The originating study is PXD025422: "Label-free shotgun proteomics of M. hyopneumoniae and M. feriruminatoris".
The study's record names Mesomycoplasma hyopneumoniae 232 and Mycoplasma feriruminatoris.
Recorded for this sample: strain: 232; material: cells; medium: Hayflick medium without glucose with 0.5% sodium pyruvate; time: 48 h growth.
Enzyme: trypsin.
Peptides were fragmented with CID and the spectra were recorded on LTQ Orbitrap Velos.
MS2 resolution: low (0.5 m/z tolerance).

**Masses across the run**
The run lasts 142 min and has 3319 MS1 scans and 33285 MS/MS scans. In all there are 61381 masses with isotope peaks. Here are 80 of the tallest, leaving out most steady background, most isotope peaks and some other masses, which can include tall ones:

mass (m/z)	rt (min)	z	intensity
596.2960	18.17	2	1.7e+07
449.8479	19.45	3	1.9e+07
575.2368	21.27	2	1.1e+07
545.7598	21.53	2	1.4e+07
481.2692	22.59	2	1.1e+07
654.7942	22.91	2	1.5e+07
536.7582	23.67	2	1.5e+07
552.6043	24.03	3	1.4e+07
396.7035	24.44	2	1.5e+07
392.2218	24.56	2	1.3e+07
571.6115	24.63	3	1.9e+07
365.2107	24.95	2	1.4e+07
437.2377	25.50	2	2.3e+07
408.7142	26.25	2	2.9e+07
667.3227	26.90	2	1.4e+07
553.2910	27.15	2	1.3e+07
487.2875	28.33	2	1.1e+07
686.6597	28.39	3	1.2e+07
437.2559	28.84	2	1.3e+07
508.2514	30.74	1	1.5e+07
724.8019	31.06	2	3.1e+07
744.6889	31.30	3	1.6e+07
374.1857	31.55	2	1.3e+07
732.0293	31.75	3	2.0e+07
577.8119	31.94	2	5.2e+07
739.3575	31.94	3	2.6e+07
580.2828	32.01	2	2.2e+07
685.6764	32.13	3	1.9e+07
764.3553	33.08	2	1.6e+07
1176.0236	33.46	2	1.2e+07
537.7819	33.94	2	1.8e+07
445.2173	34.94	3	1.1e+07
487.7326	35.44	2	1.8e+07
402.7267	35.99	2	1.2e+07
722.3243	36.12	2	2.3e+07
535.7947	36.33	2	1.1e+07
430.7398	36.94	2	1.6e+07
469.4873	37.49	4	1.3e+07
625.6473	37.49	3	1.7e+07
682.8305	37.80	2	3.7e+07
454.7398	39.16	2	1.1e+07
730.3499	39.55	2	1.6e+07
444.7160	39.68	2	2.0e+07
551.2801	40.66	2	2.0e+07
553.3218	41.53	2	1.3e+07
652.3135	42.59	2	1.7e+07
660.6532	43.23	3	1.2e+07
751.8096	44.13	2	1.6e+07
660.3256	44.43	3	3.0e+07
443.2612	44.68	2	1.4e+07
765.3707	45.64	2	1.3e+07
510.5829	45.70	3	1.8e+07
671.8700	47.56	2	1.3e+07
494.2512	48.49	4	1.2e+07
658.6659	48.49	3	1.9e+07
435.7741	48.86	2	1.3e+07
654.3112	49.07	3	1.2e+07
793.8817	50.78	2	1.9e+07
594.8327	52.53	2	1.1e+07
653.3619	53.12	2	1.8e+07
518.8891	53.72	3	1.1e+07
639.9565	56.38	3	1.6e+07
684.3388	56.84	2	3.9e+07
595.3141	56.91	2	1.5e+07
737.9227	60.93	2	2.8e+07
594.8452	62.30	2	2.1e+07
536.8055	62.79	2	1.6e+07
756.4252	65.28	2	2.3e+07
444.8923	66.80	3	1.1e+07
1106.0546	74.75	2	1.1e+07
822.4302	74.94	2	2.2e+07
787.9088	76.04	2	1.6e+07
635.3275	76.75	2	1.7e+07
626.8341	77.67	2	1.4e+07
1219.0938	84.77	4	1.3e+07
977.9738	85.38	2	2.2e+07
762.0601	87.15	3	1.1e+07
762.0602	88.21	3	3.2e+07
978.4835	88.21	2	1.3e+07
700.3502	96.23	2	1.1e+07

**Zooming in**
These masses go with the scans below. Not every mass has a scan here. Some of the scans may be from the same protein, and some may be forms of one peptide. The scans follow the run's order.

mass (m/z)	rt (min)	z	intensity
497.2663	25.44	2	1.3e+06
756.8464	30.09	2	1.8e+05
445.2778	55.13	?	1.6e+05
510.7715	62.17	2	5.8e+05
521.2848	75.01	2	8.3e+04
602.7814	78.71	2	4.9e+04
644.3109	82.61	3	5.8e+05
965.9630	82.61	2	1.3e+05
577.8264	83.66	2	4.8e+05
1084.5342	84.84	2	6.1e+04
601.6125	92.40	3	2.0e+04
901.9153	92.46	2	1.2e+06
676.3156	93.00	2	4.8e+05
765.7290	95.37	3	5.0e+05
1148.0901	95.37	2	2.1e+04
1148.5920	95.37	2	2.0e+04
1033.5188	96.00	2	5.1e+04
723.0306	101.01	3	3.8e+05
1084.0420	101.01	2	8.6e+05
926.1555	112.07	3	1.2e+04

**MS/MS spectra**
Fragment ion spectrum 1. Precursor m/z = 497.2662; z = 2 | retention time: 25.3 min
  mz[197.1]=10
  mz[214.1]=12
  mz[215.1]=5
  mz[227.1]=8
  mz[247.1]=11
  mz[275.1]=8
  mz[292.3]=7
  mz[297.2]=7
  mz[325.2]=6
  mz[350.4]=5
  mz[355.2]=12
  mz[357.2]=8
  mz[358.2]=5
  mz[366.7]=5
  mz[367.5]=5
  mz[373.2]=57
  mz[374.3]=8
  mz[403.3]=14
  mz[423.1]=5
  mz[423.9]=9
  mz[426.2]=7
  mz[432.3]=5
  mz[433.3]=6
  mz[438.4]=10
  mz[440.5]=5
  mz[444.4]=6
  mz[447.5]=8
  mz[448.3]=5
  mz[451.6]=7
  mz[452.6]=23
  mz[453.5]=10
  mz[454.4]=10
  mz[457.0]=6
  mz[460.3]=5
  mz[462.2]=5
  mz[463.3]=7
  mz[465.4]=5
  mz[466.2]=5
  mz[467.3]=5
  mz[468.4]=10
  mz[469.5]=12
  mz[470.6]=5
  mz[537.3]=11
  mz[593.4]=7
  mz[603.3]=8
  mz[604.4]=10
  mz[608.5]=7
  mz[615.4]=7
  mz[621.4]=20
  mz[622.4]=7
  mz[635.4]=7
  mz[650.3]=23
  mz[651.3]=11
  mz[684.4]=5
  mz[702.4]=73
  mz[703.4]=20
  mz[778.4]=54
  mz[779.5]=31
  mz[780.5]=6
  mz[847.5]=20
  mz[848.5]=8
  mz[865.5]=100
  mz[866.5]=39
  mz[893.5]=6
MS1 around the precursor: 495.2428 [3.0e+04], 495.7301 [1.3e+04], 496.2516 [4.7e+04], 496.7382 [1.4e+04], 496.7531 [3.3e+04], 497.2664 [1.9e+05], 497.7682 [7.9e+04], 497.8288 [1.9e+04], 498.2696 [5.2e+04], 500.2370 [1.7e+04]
What each peak is:
373.2,y3
615.4,y5
702.4,y6
865.5,y7
433.3,y7^2+
292.3,b2
621.4,b5
847.5,b7
355.2,y3-H2O
468.4,y4-H2O
684.4,y6-H2O
275.1,b2-NH3
603.3,b5-H2O
604.4,b5-NH3
593.4,a5
374.3,y3 isotope
622.4,b5 isotope
703.4,y6 isotope
848.5,b7 isotope
866.5,y7 isotope
ID: KYSEIPEK
Match probability: 85%
Runners-up: something unlisted (confidence 15%)

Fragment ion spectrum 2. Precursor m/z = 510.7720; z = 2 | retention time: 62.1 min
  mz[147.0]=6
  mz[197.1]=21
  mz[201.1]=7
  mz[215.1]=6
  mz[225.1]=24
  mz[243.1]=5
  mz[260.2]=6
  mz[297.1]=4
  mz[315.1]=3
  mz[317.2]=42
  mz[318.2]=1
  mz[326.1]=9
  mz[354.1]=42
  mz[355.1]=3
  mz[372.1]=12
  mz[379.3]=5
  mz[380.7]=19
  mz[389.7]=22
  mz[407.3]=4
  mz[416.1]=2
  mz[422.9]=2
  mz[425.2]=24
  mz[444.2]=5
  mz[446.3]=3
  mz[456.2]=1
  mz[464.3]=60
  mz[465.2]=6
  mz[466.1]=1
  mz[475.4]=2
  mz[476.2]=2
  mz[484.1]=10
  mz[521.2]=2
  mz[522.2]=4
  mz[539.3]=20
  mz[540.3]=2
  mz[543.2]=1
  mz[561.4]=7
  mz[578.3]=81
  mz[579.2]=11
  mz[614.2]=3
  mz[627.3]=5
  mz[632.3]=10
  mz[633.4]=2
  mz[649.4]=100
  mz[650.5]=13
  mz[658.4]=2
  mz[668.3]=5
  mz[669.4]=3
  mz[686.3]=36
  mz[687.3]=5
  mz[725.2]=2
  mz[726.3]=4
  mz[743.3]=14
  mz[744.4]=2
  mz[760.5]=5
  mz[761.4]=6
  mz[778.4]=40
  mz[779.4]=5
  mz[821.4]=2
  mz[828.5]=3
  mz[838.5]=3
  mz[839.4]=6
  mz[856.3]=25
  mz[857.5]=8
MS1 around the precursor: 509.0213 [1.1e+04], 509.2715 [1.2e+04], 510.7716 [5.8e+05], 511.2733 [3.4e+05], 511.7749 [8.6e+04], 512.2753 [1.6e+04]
What each peak is:
147.0,y1
260.2,y2
317.2,y3
464.3,y4
578.3,y5
649.4,y6
778.4,y7
389.7,y7^2+
372.1,b3
561.4,y5-NH3
632.3,y6-NH3
380.7,y7-H2O^2+
225.1,b2-H2O
354.1,b3-H2O
425.2,b4-H2O
539.3,b5-H2O
686.3,b6-H2O
743.3,b7-H2O
856.3,b8-H2O
215.1,a2
465.2,y4 isotope
579.2,y5 isotope
633.4,y6-NH3 isotope
650.5,y6 isotope
779.4,y7 isotope
857.5,b8-H2O isotope
ID: ELEANFGIK
Match probability: 99%
Runners-up: none in contention

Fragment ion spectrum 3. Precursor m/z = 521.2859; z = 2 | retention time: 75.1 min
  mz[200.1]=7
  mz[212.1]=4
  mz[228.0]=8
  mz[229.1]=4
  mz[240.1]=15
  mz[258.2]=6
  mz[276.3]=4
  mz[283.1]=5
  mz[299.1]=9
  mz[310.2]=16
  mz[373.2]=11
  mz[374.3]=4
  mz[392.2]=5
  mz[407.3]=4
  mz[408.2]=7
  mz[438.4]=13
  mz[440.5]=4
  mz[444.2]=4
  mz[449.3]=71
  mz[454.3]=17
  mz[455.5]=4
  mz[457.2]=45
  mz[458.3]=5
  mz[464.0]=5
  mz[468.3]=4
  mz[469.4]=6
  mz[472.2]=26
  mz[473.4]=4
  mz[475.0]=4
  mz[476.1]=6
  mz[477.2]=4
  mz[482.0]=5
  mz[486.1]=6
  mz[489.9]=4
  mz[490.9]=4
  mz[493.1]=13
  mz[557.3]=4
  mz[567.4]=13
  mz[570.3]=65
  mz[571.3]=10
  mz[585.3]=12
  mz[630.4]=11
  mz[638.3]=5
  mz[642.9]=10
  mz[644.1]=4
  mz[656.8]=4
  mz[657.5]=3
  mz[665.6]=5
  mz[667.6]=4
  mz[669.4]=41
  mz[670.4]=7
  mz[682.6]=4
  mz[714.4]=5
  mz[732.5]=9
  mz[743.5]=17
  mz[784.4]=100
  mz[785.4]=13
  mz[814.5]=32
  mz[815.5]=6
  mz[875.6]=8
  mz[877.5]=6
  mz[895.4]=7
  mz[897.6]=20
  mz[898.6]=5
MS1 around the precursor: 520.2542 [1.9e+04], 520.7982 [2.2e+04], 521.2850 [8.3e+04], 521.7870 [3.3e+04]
What each peak is:
310.2,y2
457.2,y3
570.3,y4
669.4,y5
784.4,y6
897.6,y7
449.3,y7^2+
493.1,y8^2+
258.2,b3
373.2,b4
472.2,b5
585.3,b6
732.5,b7
895.4,b8
240.1,b3-H2O
454.3,b5-H2O
567.4,b6-H2O
714.4,b7-H2O
877.5,b8-H2O
444.2,a5
557.3,a6
374.3,b4 isotope
455.5,b5-H2O isotope
458.3,y3 isotope
473.4,b5 isotope
571.3,y4 isotope
670.4,y5 isotope
785.4,y6 isotope
898.6,y7 isotope
ID: GSIDVIFYK
Match probability: 99%
Runners-up: none in contention

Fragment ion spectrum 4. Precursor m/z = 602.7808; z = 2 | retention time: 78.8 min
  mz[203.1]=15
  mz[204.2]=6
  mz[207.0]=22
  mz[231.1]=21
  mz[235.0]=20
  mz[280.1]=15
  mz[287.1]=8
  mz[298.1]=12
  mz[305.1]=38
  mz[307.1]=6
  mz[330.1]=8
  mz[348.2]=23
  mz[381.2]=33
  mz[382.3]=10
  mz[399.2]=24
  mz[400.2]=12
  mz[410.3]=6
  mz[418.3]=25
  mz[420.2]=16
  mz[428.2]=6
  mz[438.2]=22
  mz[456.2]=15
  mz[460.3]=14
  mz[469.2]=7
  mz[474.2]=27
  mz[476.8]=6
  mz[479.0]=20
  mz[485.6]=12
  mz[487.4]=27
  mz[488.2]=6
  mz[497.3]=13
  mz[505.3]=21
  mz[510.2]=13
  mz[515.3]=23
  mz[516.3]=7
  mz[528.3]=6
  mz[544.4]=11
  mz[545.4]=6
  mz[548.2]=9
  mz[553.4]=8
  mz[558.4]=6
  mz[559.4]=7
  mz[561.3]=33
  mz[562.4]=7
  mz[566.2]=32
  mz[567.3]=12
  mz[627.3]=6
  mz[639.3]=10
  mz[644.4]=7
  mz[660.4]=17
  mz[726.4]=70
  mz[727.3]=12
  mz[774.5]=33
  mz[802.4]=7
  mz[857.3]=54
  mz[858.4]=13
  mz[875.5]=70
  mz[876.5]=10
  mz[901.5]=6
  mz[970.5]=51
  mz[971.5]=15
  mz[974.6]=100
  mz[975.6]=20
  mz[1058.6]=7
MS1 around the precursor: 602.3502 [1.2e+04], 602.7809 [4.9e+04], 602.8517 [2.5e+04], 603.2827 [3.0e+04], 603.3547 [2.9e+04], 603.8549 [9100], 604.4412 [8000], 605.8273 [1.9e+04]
What each peak is:
510.2,y4
639.3,y5
726.4,y6
857.3,y7
970.5,y8
559.4,y9^2+
235.0,b2
348.2,b3
566.2,b5
1058.6,b9
476.8,y8-H2O^2+
330.1,b3-H2O
548.2,b5-H2O
207.0,a2
567.3,b5 isotope
727.3,y6 isotope
858.4,y7 isotope
ID: SFLMSEFESK
Match probability: 99%
Runners-up: none in contention

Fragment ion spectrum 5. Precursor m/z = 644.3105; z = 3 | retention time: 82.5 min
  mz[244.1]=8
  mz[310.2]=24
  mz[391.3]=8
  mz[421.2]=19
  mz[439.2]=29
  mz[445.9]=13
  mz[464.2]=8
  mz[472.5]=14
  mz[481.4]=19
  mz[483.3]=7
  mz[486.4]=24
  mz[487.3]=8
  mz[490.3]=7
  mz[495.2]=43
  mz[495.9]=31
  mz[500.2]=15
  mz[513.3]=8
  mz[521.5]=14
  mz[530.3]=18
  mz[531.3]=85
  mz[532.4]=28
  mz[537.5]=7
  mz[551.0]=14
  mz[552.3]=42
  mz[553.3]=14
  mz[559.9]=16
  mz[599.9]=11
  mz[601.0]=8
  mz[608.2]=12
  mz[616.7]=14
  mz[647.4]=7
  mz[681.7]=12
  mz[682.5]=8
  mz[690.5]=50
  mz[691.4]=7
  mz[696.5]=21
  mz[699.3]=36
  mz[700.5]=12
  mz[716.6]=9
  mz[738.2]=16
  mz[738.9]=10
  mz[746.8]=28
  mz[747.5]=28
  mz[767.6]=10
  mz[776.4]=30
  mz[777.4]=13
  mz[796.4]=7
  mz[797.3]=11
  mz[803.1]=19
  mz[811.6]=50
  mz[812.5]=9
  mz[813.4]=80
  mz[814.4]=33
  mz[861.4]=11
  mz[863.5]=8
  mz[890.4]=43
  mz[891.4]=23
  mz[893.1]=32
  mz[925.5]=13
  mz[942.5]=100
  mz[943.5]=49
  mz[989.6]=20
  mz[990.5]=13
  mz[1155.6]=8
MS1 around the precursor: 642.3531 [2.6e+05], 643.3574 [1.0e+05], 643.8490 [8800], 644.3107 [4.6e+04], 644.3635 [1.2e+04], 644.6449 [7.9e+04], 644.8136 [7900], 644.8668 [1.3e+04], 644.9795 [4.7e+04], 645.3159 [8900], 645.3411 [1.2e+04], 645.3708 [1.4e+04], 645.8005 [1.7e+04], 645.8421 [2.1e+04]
What each peak is:
310.2,y2
439.2,y3
552.3,y4
699.3,y5
813.4,y6
942.5,y7
521.5,y8^2+
1155.6,y9
716.6,y11^2+
244.1,b2
500.2,b4
647.4,b5
776.4,b6
890.4,b7
445.9,b7^2+
989.6,b8
495.2,b8^2+
559.9,b9^2+
616.7,b10^2+
690.5,b11^2+
746.8,b12^2+
811.6,b13^2+
893.1,b14^2+
421.2,y3-H2O
796.4,y6-NH3
483.3,b4-NH3
486.4,b8-H2O^2+
553.3,y4 isotope
700.5,y5 isotope
777.4,b6 isotope
814.4,y6 isotope
891.4,b7 isotope
943.5,y7 isotope
990.5,b8 isotope
ID: KDQQFENVENFLEYK
Match probability: 99%
Runners-up: none in contention

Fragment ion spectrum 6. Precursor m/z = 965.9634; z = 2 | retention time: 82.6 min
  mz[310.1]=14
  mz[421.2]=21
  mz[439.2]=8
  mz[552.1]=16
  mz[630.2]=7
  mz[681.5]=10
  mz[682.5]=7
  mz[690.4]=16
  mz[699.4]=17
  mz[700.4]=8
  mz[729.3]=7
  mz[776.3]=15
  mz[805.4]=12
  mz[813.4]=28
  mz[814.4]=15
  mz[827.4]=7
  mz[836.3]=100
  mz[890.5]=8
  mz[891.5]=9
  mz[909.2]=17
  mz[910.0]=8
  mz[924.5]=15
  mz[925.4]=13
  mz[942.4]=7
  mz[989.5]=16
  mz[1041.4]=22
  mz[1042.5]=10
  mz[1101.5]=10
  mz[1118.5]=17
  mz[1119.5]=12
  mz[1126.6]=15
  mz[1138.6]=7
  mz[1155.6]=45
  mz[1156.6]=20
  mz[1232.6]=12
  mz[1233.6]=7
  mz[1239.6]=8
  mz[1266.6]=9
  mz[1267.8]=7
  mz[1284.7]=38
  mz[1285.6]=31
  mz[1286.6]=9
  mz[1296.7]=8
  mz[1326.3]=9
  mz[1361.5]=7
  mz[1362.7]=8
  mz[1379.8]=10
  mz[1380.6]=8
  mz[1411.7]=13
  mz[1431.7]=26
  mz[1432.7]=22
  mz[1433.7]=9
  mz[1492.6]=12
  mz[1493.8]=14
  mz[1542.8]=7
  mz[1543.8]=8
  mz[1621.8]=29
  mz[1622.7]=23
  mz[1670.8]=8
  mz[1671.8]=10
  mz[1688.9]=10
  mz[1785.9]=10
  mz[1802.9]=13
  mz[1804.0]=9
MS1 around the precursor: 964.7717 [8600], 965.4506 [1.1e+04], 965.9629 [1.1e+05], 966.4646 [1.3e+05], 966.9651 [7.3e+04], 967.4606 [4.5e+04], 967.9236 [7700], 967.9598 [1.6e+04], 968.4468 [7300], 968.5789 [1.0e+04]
The same neutral mass as scan 5, in a different charge state and at about the same time. The peaks in common include scan 5's b8, b11^2+, y2, y3, y5, y6, y7 and y9.
What each peak is:
310.1,y2
439.2,y3
699.4,y5
813.4,y6
942.4,y7
1041.4,y8
1155.6,y9
1284.7,y10
1431.7,y11
1802.9,y14
776.3,b6
890.5,b7
989.5,b8
1118.5,b9
1232.6,b10
690.4,b11^2+
1492.6,b12
1621.8,b13
421.2,y3-H2O
924.5,y7-H2O
1138.6,y9-NH3
1266.6,y10-H2O
1542.8,y12-NH3
1670.8,y13-NH3
630.2,b5-NH3
1101.5,b9-NH3
1361.5,b11-H2O
1362.7,b11-NH3
700.4,y5 isotope
814.4,y6 isotope
1042.5,y8 isotope
1119.5,b9 isotope
1156.6,y9 isotope
1233.6,b10 isotope
1267.8,y10-H2O isotope
1285.6,y10 isotope
1432.7,y11 isotope
1543.8,y12-NH3 isotope
1622.7,b13 isotope
1671.8,y13-NH3 isotope
1804.0,y14 isotope
ID: KDQQFENVENFLEYK
Match probability: 99%
Runners-up: none in contention

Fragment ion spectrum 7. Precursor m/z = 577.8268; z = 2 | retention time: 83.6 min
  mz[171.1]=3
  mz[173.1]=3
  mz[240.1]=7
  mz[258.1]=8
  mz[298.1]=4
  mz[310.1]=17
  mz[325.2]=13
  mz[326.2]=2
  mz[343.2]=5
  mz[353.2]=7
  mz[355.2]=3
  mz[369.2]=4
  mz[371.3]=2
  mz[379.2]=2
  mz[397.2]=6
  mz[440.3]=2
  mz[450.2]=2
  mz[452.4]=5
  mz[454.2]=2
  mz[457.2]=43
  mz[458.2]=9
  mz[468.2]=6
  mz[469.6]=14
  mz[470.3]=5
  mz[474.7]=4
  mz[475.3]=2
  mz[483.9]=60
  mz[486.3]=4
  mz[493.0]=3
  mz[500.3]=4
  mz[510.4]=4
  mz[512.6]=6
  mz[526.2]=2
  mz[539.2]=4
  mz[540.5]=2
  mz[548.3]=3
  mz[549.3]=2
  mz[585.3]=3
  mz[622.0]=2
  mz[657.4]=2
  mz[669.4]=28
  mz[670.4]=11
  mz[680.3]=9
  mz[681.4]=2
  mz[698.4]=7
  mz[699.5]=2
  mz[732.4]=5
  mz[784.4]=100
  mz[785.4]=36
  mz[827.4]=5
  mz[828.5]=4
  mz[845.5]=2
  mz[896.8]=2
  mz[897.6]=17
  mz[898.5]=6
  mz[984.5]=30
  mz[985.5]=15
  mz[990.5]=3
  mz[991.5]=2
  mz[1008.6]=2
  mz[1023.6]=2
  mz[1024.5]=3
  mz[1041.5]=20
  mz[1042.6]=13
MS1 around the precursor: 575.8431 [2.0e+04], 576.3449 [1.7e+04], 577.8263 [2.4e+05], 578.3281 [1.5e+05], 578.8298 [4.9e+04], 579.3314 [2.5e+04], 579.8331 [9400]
Relative to scan 3, this peptide measures about 113.08 Da heavier. The peaks in common include that scan's y2, y3, y5, y6 and y7. Moved by the same mass: that scan's b3 to 371.3 (b4 here), b4 to 486.3 (b5 here), b5 to 585.3 (b6 here), b6 to 698.4 (b7 here), b7 to 845.5 (b8 here).
What each peak is:
310.1,y2
457.2,y3
669.4,y5
784.4,y6
897.6,y7
984.5,y8
1041.5,y9
171.1,b2
258.1,b3
371.3,b4
486.3,b5
585.3,b6
698.4,b7
845.5,b8
1008.6,b9
483.9,y8-H2O^2+
1023.6,y9-H2O
1024.5,y9-NH3
240.1,b3-H2O
353.2,b4-H2O
468.2,b5-H2O
680.3,b7-H2O
827.4,b8-H2O
990.5,b9-H2O
343.2,a4
458.2,y3 isotope
670.4,y5 isotope
681.4,b7-H2O isotope
699.5,b7 isotope
785.4,y6 isotope
898.5,y7 isotope
985.5,y8 isotope
991.5,b9-H2O isotope
1042.6,y9 isotope
ID: LGSIDVIFYK
Match probability: 99%
Runners-up: none in contention

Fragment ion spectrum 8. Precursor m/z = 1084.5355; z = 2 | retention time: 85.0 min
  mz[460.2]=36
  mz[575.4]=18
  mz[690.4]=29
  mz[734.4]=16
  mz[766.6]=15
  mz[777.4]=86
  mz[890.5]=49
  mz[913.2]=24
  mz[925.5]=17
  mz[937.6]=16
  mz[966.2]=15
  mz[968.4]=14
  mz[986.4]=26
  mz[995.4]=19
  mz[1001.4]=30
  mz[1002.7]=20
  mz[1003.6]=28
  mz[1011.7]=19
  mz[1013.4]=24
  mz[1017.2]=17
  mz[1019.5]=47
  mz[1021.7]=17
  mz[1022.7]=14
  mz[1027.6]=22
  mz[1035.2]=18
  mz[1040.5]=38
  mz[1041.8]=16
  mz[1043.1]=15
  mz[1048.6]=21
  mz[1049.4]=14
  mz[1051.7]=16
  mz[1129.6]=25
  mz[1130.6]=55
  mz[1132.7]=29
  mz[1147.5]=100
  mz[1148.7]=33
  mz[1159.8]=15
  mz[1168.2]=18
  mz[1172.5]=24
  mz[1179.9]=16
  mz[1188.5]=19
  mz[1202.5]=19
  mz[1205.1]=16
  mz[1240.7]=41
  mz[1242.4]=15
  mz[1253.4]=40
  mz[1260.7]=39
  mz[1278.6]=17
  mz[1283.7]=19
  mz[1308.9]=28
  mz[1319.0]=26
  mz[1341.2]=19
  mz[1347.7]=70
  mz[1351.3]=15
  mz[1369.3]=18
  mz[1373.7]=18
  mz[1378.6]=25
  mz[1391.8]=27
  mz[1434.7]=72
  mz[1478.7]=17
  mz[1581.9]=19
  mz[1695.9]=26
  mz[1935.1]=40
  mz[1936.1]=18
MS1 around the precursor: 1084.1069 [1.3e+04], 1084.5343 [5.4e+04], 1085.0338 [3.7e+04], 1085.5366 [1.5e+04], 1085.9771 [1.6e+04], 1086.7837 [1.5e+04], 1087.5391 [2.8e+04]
What each peak is:
460.2,y4
575.4,y5
690.4,y6
777.4,y7
890.5,y8
1019.5,y9
1147.5,y10
1260.7,y11
1347.7,y12
1434.7,y13
1581.9,y14
1695.9,y15
913.2,y16^2+
734.4,b6
1021.7,b9
1278.6,b11
1391.8,b12
1478.7,b13
1935.1,b17
1129.6,y10-H2O
1003.6,b9-H2O
1373.7,b12-H2O
1148.7,y10 isotope
1936.1,b17 isotope
ID: TIEENFSSIQEISN[Deamidated]DLISK
Match probability: 98%
Runners-up: none in contention

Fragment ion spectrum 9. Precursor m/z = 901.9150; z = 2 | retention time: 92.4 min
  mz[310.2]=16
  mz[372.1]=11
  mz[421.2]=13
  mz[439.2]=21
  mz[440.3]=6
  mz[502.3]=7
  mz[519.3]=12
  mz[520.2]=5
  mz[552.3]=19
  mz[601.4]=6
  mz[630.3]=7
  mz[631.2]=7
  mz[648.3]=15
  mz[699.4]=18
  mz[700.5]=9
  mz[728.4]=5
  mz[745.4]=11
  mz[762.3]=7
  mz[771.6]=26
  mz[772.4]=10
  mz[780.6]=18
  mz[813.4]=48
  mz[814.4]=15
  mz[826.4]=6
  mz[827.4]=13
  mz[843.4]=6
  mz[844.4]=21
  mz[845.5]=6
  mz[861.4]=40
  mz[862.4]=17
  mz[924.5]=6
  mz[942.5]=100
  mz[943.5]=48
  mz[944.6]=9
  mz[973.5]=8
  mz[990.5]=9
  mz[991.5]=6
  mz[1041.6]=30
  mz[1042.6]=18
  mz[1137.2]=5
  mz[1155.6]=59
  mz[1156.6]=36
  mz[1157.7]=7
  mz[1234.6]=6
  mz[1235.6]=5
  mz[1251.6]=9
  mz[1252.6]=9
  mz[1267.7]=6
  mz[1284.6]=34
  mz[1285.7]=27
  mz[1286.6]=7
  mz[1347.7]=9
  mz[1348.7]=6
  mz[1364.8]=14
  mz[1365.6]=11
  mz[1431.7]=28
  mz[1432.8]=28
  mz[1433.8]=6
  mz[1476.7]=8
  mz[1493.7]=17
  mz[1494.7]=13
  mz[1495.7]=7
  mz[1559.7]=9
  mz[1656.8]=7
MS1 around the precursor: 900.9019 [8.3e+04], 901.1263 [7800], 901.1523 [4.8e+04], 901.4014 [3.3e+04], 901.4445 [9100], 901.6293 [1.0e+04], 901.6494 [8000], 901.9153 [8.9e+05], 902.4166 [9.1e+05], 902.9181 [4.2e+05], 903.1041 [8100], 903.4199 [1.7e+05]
Compared with scan 5, the neutral mass is about 128.09 Da lighter. Recurring here: scan 5's y2, y3, y4, y5, y6, y7 and y9. Moved by the same mass: that scan's b4 to 372.1 (b3 here), b5 to 519.3 (b4 here), b6 to 648.3 (b5 here), b7 to 762.3 (b6 here), b8 to 861.4 (b7 here).
What each peak is:
310.2,y2
439.2,y3
552.3,y4
699.4,y5
813.4,y6
942.5,y7
1041.6,y8
1155.6,y9
1284.6,y10
1431.7,y11
1559.7,y12
780.6,y12^2+
372.1,b3
519.3,b4
648.3,b5
762.3,b6
861.4,b7
990.5,b8
1251.6,b10
1364.8,b11
1493.7,b12
1656.8,b13
421.2,y3-H2O
924.5,y7-H2O
1267.7,y10-NH3
771.6,y12-H2O^2+
502.3,b4-NH3
630.3,b5-H2O
745.4,b6-NH3
843.4,b7-H2O
973.5,b8-NH3
1234.6,b10-NH3
1347.7,b11-NH3
1476.7,b12-NH3
844.4,b7-NH3 or y13^2+
440.3,y3 isotope
520.2,b4 isotope
700.5,y5 isotope
814.4,y6 isotope
862.4,b7 isotope
943.5,y7 isotope
991.5,b8 isotope
1042.6,y8 isotope
1156.6,y9 isotope
1235.6,b10-NH3 isotope
1252.6,b10 isotope
1285.7,y10 isotope
1348.7,b11-NH3 isotope
1365.6,b11 isotope
1432.8,y11 isotope
1494.7,b12 isotope
ID: DQQFENVENFLEYK
Match probability: 99%
Runners-up: none in contention

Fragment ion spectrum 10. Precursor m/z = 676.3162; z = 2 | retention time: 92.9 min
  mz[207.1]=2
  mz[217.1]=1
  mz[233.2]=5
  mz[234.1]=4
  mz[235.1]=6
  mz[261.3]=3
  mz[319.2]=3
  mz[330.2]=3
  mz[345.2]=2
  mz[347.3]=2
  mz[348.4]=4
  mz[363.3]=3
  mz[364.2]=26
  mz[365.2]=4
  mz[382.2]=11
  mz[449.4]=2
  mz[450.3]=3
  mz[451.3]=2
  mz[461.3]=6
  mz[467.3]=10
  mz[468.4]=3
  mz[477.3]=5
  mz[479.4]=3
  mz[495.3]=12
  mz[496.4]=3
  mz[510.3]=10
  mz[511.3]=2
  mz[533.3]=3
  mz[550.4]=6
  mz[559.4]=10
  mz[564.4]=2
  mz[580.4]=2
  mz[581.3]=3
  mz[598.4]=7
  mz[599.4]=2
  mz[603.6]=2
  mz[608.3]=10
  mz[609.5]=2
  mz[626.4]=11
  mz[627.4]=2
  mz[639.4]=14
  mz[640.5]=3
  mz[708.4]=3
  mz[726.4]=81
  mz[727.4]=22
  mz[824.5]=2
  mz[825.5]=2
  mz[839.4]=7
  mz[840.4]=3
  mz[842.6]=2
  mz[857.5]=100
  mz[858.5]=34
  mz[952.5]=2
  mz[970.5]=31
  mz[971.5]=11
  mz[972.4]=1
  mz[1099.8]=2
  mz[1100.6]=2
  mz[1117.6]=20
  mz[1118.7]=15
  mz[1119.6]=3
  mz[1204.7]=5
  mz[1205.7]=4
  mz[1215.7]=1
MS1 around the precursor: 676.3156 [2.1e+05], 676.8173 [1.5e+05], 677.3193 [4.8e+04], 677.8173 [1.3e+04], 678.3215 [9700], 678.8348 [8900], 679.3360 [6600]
Compared with scan 4, this peptide measures about 147.07 Da heavier. The peaks in common include that scan's y4, y5, y6, y7, y8 and y9^2+. Moved by the same mass: that scan's b2 to 382.2 (b3 here), b3 to 495.3 (b4 here).
What each peak is:
363.3,y3
510.3,y4
639.4,y5
726.4,y6
857.5,y7
970.5,y8
1117.6,y9
559.4,y9^2+
1204.7,y10
235.1,b2
382.2,b3
495.3,b4
626.4,b5
842.6,b7
345.2,y3-H2O
708.4,y6-H2O
839.4,y7-H2O
952.5,y8-H2O
364.2,b3-H2O
608.3,b5-H2O
824.5,b7-H2O
207.1,a2
467.3,a4
598.4,a5
496.4,b4 isotope
511.3,y4 isotope
627.4,b5 isotope
640.5,y5 isotope
727.4,y6 isotope
825.5,b7-H2O isotope
858.5,y7 isotope
ID: FSFLMSEFESK
Match probability: 99%
Runners-up: none in contention

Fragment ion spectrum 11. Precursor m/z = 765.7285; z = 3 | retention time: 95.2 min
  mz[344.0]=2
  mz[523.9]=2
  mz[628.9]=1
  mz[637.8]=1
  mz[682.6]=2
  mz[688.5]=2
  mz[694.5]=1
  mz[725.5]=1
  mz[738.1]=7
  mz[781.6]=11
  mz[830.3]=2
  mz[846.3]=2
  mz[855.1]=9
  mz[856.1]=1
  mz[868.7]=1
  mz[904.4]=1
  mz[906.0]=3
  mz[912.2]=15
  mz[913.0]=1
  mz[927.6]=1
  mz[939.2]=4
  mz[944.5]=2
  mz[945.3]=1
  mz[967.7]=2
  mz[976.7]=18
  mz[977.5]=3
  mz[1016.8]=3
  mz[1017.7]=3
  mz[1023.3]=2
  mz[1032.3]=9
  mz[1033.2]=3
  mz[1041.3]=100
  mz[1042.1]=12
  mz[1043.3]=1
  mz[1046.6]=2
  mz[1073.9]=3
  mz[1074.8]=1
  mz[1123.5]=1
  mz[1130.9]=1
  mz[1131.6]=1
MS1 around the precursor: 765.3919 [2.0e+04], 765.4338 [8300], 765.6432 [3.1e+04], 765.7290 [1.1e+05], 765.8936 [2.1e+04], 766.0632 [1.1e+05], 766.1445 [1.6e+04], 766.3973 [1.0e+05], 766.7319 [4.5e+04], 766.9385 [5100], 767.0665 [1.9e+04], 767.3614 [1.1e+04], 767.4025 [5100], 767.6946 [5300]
What each peak is:
1017.7,y9
738.1,y13^2+
781.6,y14^2+
855.1,y15^2+
912.2,y16^2+
976.7,y17^2+
1041.3,y18^2+
1032.3,y18-H2O^2+
ID: TIEENFSSIQEISNDLISKK
Match probability: 99%
Runners-up: none in contention

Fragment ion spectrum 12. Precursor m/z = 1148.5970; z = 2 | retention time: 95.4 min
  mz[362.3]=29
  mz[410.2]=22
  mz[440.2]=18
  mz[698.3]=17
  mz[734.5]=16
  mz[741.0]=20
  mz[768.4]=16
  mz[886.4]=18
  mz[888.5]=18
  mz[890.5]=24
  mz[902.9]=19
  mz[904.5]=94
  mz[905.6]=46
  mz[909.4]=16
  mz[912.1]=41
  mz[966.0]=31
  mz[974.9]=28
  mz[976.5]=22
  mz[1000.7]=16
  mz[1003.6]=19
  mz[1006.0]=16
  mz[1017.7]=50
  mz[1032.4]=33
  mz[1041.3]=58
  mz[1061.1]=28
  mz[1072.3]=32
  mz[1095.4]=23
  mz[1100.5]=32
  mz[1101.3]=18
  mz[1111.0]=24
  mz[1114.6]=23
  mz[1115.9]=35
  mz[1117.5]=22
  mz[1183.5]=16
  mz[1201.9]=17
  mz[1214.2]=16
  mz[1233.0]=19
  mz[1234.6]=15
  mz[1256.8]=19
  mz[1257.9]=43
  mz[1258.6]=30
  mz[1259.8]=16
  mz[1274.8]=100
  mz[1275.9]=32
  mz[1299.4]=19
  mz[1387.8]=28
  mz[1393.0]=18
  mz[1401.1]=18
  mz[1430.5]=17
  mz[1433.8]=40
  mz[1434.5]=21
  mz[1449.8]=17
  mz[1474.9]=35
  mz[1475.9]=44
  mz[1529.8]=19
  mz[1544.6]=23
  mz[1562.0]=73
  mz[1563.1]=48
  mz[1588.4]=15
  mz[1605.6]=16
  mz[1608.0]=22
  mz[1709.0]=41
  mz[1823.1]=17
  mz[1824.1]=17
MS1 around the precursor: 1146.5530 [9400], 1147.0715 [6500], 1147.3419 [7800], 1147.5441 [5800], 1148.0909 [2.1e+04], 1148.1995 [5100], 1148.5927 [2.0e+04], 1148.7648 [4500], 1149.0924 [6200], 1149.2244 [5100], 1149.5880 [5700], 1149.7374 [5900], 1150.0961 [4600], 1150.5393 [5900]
What each peak is:
362.3,y3
904.5,y8
1017.7,y9
1274.8,y11
1387.8,y12
1474.9,y13
1562.0,y14
1709.0,y15
1823.1,y16
912.1,y16^2+
1041.3,y18^2+
734.5,b6
1000.7,y9-NH3
1256.8,y11-H2O
890.5,b8-H2O
1003.6,b9-H2O
905.6,y8 isotope
1275.9,y11 isotope
1563.1,y14 isotope
1824.1,y16 isotope
ID: TIEENFSSIQEISNDLISKK selected as M+1
Match probability: 99%
Runners-up: none in contention

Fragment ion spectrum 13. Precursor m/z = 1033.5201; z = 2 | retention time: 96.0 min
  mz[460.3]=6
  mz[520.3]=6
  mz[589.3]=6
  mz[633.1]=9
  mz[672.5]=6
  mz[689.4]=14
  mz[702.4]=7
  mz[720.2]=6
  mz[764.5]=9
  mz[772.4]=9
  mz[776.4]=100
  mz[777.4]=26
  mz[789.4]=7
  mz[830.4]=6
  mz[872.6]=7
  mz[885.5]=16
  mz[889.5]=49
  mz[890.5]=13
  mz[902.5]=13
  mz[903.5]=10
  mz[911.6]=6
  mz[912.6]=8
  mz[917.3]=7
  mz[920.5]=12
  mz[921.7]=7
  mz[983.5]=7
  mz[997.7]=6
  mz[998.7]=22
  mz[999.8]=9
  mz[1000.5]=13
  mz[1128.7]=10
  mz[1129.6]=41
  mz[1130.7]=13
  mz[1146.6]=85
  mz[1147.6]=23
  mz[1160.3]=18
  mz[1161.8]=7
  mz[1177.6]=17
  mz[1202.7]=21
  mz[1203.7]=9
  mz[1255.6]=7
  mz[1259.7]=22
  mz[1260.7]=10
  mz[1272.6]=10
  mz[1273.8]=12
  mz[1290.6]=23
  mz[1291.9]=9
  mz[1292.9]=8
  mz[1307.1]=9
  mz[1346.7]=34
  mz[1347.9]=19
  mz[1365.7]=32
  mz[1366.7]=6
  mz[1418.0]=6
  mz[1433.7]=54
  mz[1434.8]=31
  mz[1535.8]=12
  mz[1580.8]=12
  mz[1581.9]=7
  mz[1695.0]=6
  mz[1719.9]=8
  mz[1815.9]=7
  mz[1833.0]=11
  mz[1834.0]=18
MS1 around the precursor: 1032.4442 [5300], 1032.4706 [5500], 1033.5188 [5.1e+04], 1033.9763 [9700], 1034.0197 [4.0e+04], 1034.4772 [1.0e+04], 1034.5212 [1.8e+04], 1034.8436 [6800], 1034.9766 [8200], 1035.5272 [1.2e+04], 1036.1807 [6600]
What each peak is:
460.3,y4
689.4,y6
776.4,y7
889.5,y8
1146.6,y10
1259.7,y11
1346.7,y12
1433.7,y13
1580.8,y14
1695.0,y15
912.6,y16^2+
920.5,b8
1177.6,b10
1290.6,b11
1719.9,b15
1833.0,b16
672.5,y6-NH3
872.6,y8-NH3
1000.5,y9-H2O
1129.6,y10-NH3
702.4,b6-H2O
789.4,b7-H2O
902.5,b8-H2O
1272.6,b11-H2O
1815.9,b16-NH3
777.4,y7 isotope
890.5,y8 isotope
1130.7,y10-NH3 isotope
1147.6,y10 isotope
1260.7,y11 isotope
1347.9,y12 isotope
1434.8,y13 isotope
1581.9,y14 isotope
ID: IEENFSSIQEISNDLISK
Match probability: 99%
Runners-up: none in contention

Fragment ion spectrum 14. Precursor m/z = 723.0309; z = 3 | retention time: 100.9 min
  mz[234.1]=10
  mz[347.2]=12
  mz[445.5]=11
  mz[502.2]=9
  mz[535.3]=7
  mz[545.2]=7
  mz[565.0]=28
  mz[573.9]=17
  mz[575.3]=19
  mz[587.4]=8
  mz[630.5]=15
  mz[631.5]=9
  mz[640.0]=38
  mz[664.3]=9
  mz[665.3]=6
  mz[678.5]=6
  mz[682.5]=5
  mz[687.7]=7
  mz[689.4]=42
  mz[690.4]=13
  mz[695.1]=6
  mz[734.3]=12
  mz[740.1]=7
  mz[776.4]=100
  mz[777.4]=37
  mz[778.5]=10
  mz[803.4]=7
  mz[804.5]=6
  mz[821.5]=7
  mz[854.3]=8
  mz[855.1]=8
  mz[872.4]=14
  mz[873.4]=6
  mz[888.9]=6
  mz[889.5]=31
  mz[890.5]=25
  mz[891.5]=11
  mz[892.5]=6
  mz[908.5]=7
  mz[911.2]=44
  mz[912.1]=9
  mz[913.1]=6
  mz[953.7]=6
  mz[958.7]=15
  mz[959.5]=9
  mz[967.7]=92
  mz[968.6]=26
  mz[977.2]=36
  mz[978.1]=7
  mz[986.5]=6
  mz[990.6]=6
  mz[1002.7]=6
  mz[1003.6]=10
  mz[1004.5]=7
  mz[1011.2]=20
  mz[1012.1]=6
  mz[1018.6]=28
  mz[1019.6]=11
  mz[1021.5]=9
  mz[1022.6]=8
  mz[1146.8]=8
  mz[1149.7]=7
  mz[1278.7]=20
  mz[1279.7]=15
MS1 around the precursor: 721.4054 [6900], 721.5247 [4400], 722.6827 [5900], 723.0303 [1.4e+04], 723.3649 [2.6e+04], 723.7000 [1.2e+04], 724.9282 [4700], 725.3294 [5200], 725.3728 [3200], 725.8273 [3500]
Compared with scan 8, this peptide measures about 0.99 Da lighter. The peaks in common include that scan's b6, b9, b11 and y5.
What each peak is:
234.1,y2
347.2,y3
575.3,y5
689.4,y6
776.4,y7
889.5,y8
445.5,y8^2+
1018.6,y9
573.9,y10^2+
630.5,y11^2+
977.2,y17^2+
587.4,b5
734.3,b6
821.5,b7
908.5,b8
1021.5,b9
1278.7,b11
640.0,b11^2+
740.1,b13^2+
854.3,b15^2+
911.2,b16^2+
967.7,b17^2+
1011.2,b18^2+
872.4,y8-NH3
565.0,y10-H2O^2+
803.4,b7-H2O
502.2,b9-H2O^2+
958.7,b17-H2O^2+
690.4,y6 isotope
777.4,y7 isotope
873.4,y8-NH3 isotope
1019.6,y9 isotope
1279.7,b11 isotope
ID: TIEENFSSIQEISNDLISK
Match probability: 99%
Runners-up: none in contention

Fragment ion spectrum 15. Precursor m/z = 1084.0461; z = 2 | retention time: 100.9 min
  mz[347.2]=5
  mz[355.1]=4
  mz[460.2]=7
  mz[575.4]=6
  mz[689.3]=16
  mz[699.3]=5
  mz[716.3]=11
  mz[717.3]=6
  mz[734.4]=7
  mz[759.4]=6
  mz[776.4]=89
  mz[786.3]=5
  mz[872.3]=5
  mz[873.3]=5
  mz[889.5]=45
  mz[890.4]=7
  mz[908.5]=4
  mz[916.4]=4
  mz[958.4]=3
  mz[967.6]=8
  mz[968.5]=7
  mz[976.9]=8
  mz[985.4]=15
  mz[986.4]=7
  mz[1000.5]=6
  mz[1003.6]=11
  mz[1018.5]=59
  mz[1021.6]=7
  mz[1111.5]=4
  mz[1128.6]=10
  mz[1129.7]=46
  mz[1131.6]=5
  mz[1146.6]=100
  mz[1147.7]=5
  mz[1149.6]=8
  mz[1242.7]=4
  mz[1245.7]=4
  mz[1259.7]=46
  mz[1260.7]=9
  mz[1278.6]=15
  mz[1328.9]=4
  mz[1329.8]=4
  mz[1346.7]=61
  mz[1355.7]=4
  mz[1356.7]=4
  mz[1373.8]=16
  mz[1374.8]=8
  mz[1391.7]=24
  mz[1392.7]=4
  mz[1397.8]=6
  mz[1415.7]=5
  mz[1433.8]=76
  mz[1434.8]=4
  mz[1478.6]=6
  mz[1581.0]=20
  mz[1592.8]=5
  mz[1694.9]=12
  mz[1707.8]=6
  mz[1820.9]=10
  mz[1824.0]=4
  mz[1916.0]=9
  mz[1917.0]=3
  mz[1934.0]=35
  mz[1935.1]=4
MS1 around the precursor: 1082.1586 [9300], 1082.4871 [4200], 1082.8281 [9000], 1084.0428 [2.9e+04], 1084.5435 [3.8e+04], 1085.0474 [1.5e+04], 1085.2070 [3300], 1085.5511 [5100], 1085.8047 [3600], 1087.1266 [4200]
Same neutral mass as scan 14, at another charge and at about the same time. Shared peaks include scan 14's b11, y3, y5, y6, y7, y8, y9 and y17^2+.
What each peak is:
347.2,y3
460.2,y4
575.4,y5
689.3,y6
776.4,y7
889.5,y8
1018.5,y9
1146.6,y10
1259.7,y11
1346.7,y12
1433.8,y13
1581.0,y14
1694.9,y15
1824.0,y16
976.9,y17^2+
734.4,b6
908.5,b8
1021.6,b9
1149.6,b10
1278.6,b11
1391.7,b12
1478.6,b13
1592.8,b14
1707.8,b15
1820.9,b16
1934.0,b17
759.4,y7-NH3
1000.5,y9-H2O
1128.6,y10-H2O
1242.7,y11-NH3
1415.7,y13-H2O
716.3,b6-H2O
1003.6,b9-H2O
1131.6,b10-H2O
1373.8,b12-H2O
1916.0,b17-H2O
1147.7,y10 isotope
1260.7,y11 isotope
1374.8,b12-H2O isotope
1392.7,b12 isotope
1434.8,y13 isotope
ID: TIEENFSSIQEISNDLISK
Match probability: 99%
Runners-up: none in contention

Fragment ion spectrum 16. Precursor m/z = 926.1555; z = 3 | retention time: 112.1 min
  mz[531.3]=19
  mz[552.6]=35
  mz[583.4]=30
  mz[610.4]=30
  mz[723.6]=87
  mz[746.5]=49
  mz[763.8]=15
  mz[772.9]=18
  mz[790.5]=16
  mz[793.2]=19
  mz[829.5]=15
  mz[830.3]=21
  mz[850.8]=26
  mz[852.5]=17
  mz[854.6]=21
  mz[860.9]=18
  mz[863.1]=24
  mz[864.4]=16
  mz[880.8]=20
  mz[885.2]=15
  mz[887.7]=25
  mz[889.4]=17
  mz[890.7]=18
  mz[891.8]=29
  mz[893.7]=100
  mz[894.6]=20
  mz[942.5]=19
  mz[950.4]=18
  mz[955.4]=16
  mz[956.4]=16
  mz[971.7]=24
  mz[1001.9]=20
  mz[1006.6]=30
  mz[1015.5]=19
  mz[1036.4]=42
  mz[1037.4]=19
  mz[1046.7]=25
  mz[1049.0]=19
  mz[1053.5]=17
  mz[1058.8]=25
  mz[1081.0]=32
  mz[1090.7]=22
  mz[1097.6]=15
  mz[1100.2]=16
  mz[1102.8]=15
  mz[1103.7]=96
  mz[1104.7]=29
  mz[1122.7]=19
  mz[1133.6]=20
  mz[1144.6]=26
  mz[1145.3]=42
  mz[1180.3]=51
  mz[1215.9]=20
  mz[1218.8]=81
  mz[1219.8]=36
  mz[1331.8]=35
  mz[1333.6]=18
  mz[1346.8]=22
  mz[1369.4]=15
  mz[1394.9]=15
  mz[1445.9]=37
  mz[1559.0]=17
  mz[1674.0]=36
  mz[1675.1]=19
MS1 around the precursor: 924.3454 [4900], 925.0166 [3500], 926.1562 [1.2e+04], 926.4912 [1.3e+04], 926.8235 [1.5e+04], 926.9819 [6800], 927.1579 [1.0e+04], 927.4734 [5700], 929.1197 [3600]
What each peak is:
531.3,y4
746.5,y6
893.7,y7
1006.6,y8
1103.7,y9
552.6,y9^2+
1218.8,y10
1331.8,y11
1036.4,y18^2+
1046.7,b9
1133.6,b10
1346.8,b12
1445.9,b13
723.6,b13^2+
1559.0,b14
1674.0,b15
1180.3,b21^2+
894.6,y7 isotope
1104.7,y9 isotope
1219.8,y10 isotope
1675.1,b15 isotope
ID: ILN[Deamidated]YISNNISVNVIDPIFSQINER
Match probability: 45%
Runners-up: ILNYISN[Deamidated]NISVNVIDPIFSQINER (confidence 25%); ILNYISNN[Deamidated]ISVNVIDPIFSQINER (confidence 20%)
Too few site-determining ions to place the modification firmly.

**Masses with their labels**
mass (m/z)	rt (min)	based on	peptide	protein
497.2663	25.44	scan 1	KYSEIPEK	pepF
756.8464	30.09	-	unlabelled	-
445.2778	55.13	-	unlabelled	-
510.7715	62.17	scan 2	ELEANFGIK	pepF
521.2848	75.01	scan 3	GSIDVIFYK	pepF
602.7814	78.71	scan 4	SFLMSEFESK	pepF
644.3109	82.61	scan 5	KDQQFENVENFLEYK	pepF
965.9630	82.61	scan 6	KDQQFENVENFLEYK	pepF
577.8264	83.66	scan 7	LGSIDVIFYK	pepF
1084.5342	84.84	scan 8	TIEENFSSIQEISN[Deamidated]DLISK	pepF
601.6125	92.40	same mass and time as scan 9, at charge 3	DQQFENVENFLEYK	pepF
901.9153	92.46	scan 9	DQQFENVENFLEYK	pepF
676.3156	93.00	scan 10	FSFLMSEFESK	pepF
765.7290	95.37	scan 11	TIEENFSSIQEISNDLISKK	pepF
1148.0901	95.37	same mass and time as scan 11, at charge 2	TIEENFSSIQEISNDLISKK	pepF
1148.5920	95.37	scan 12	TIEENFSSIQEISNDLISKK selected as M+1	pepF
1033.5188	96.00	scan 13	IEENFSSIQEISNDLISK	pepF
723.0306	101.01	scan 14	TIEENFSSIQEISNDLISK	pepF
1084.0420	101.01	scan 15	TIEENFSSIQEISNDLISK	pepF
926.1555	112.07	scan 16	ILN[Deamidated]YISNNISVNVIDPIFSQINER (site uncertain)	pepF

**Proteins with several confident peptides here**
- Scans 1, 2, 3, 4, 5, 6, 7, 8, 9, 10, 11, 12, 13, 14, 15 and 16: 12 peptides of Oligopeptidase F (pepF, Q600D5, Mesomycoplasma hyopneumoniae). These scans cover residues 5-12, 25-67 and 71-115 of its 607 residues.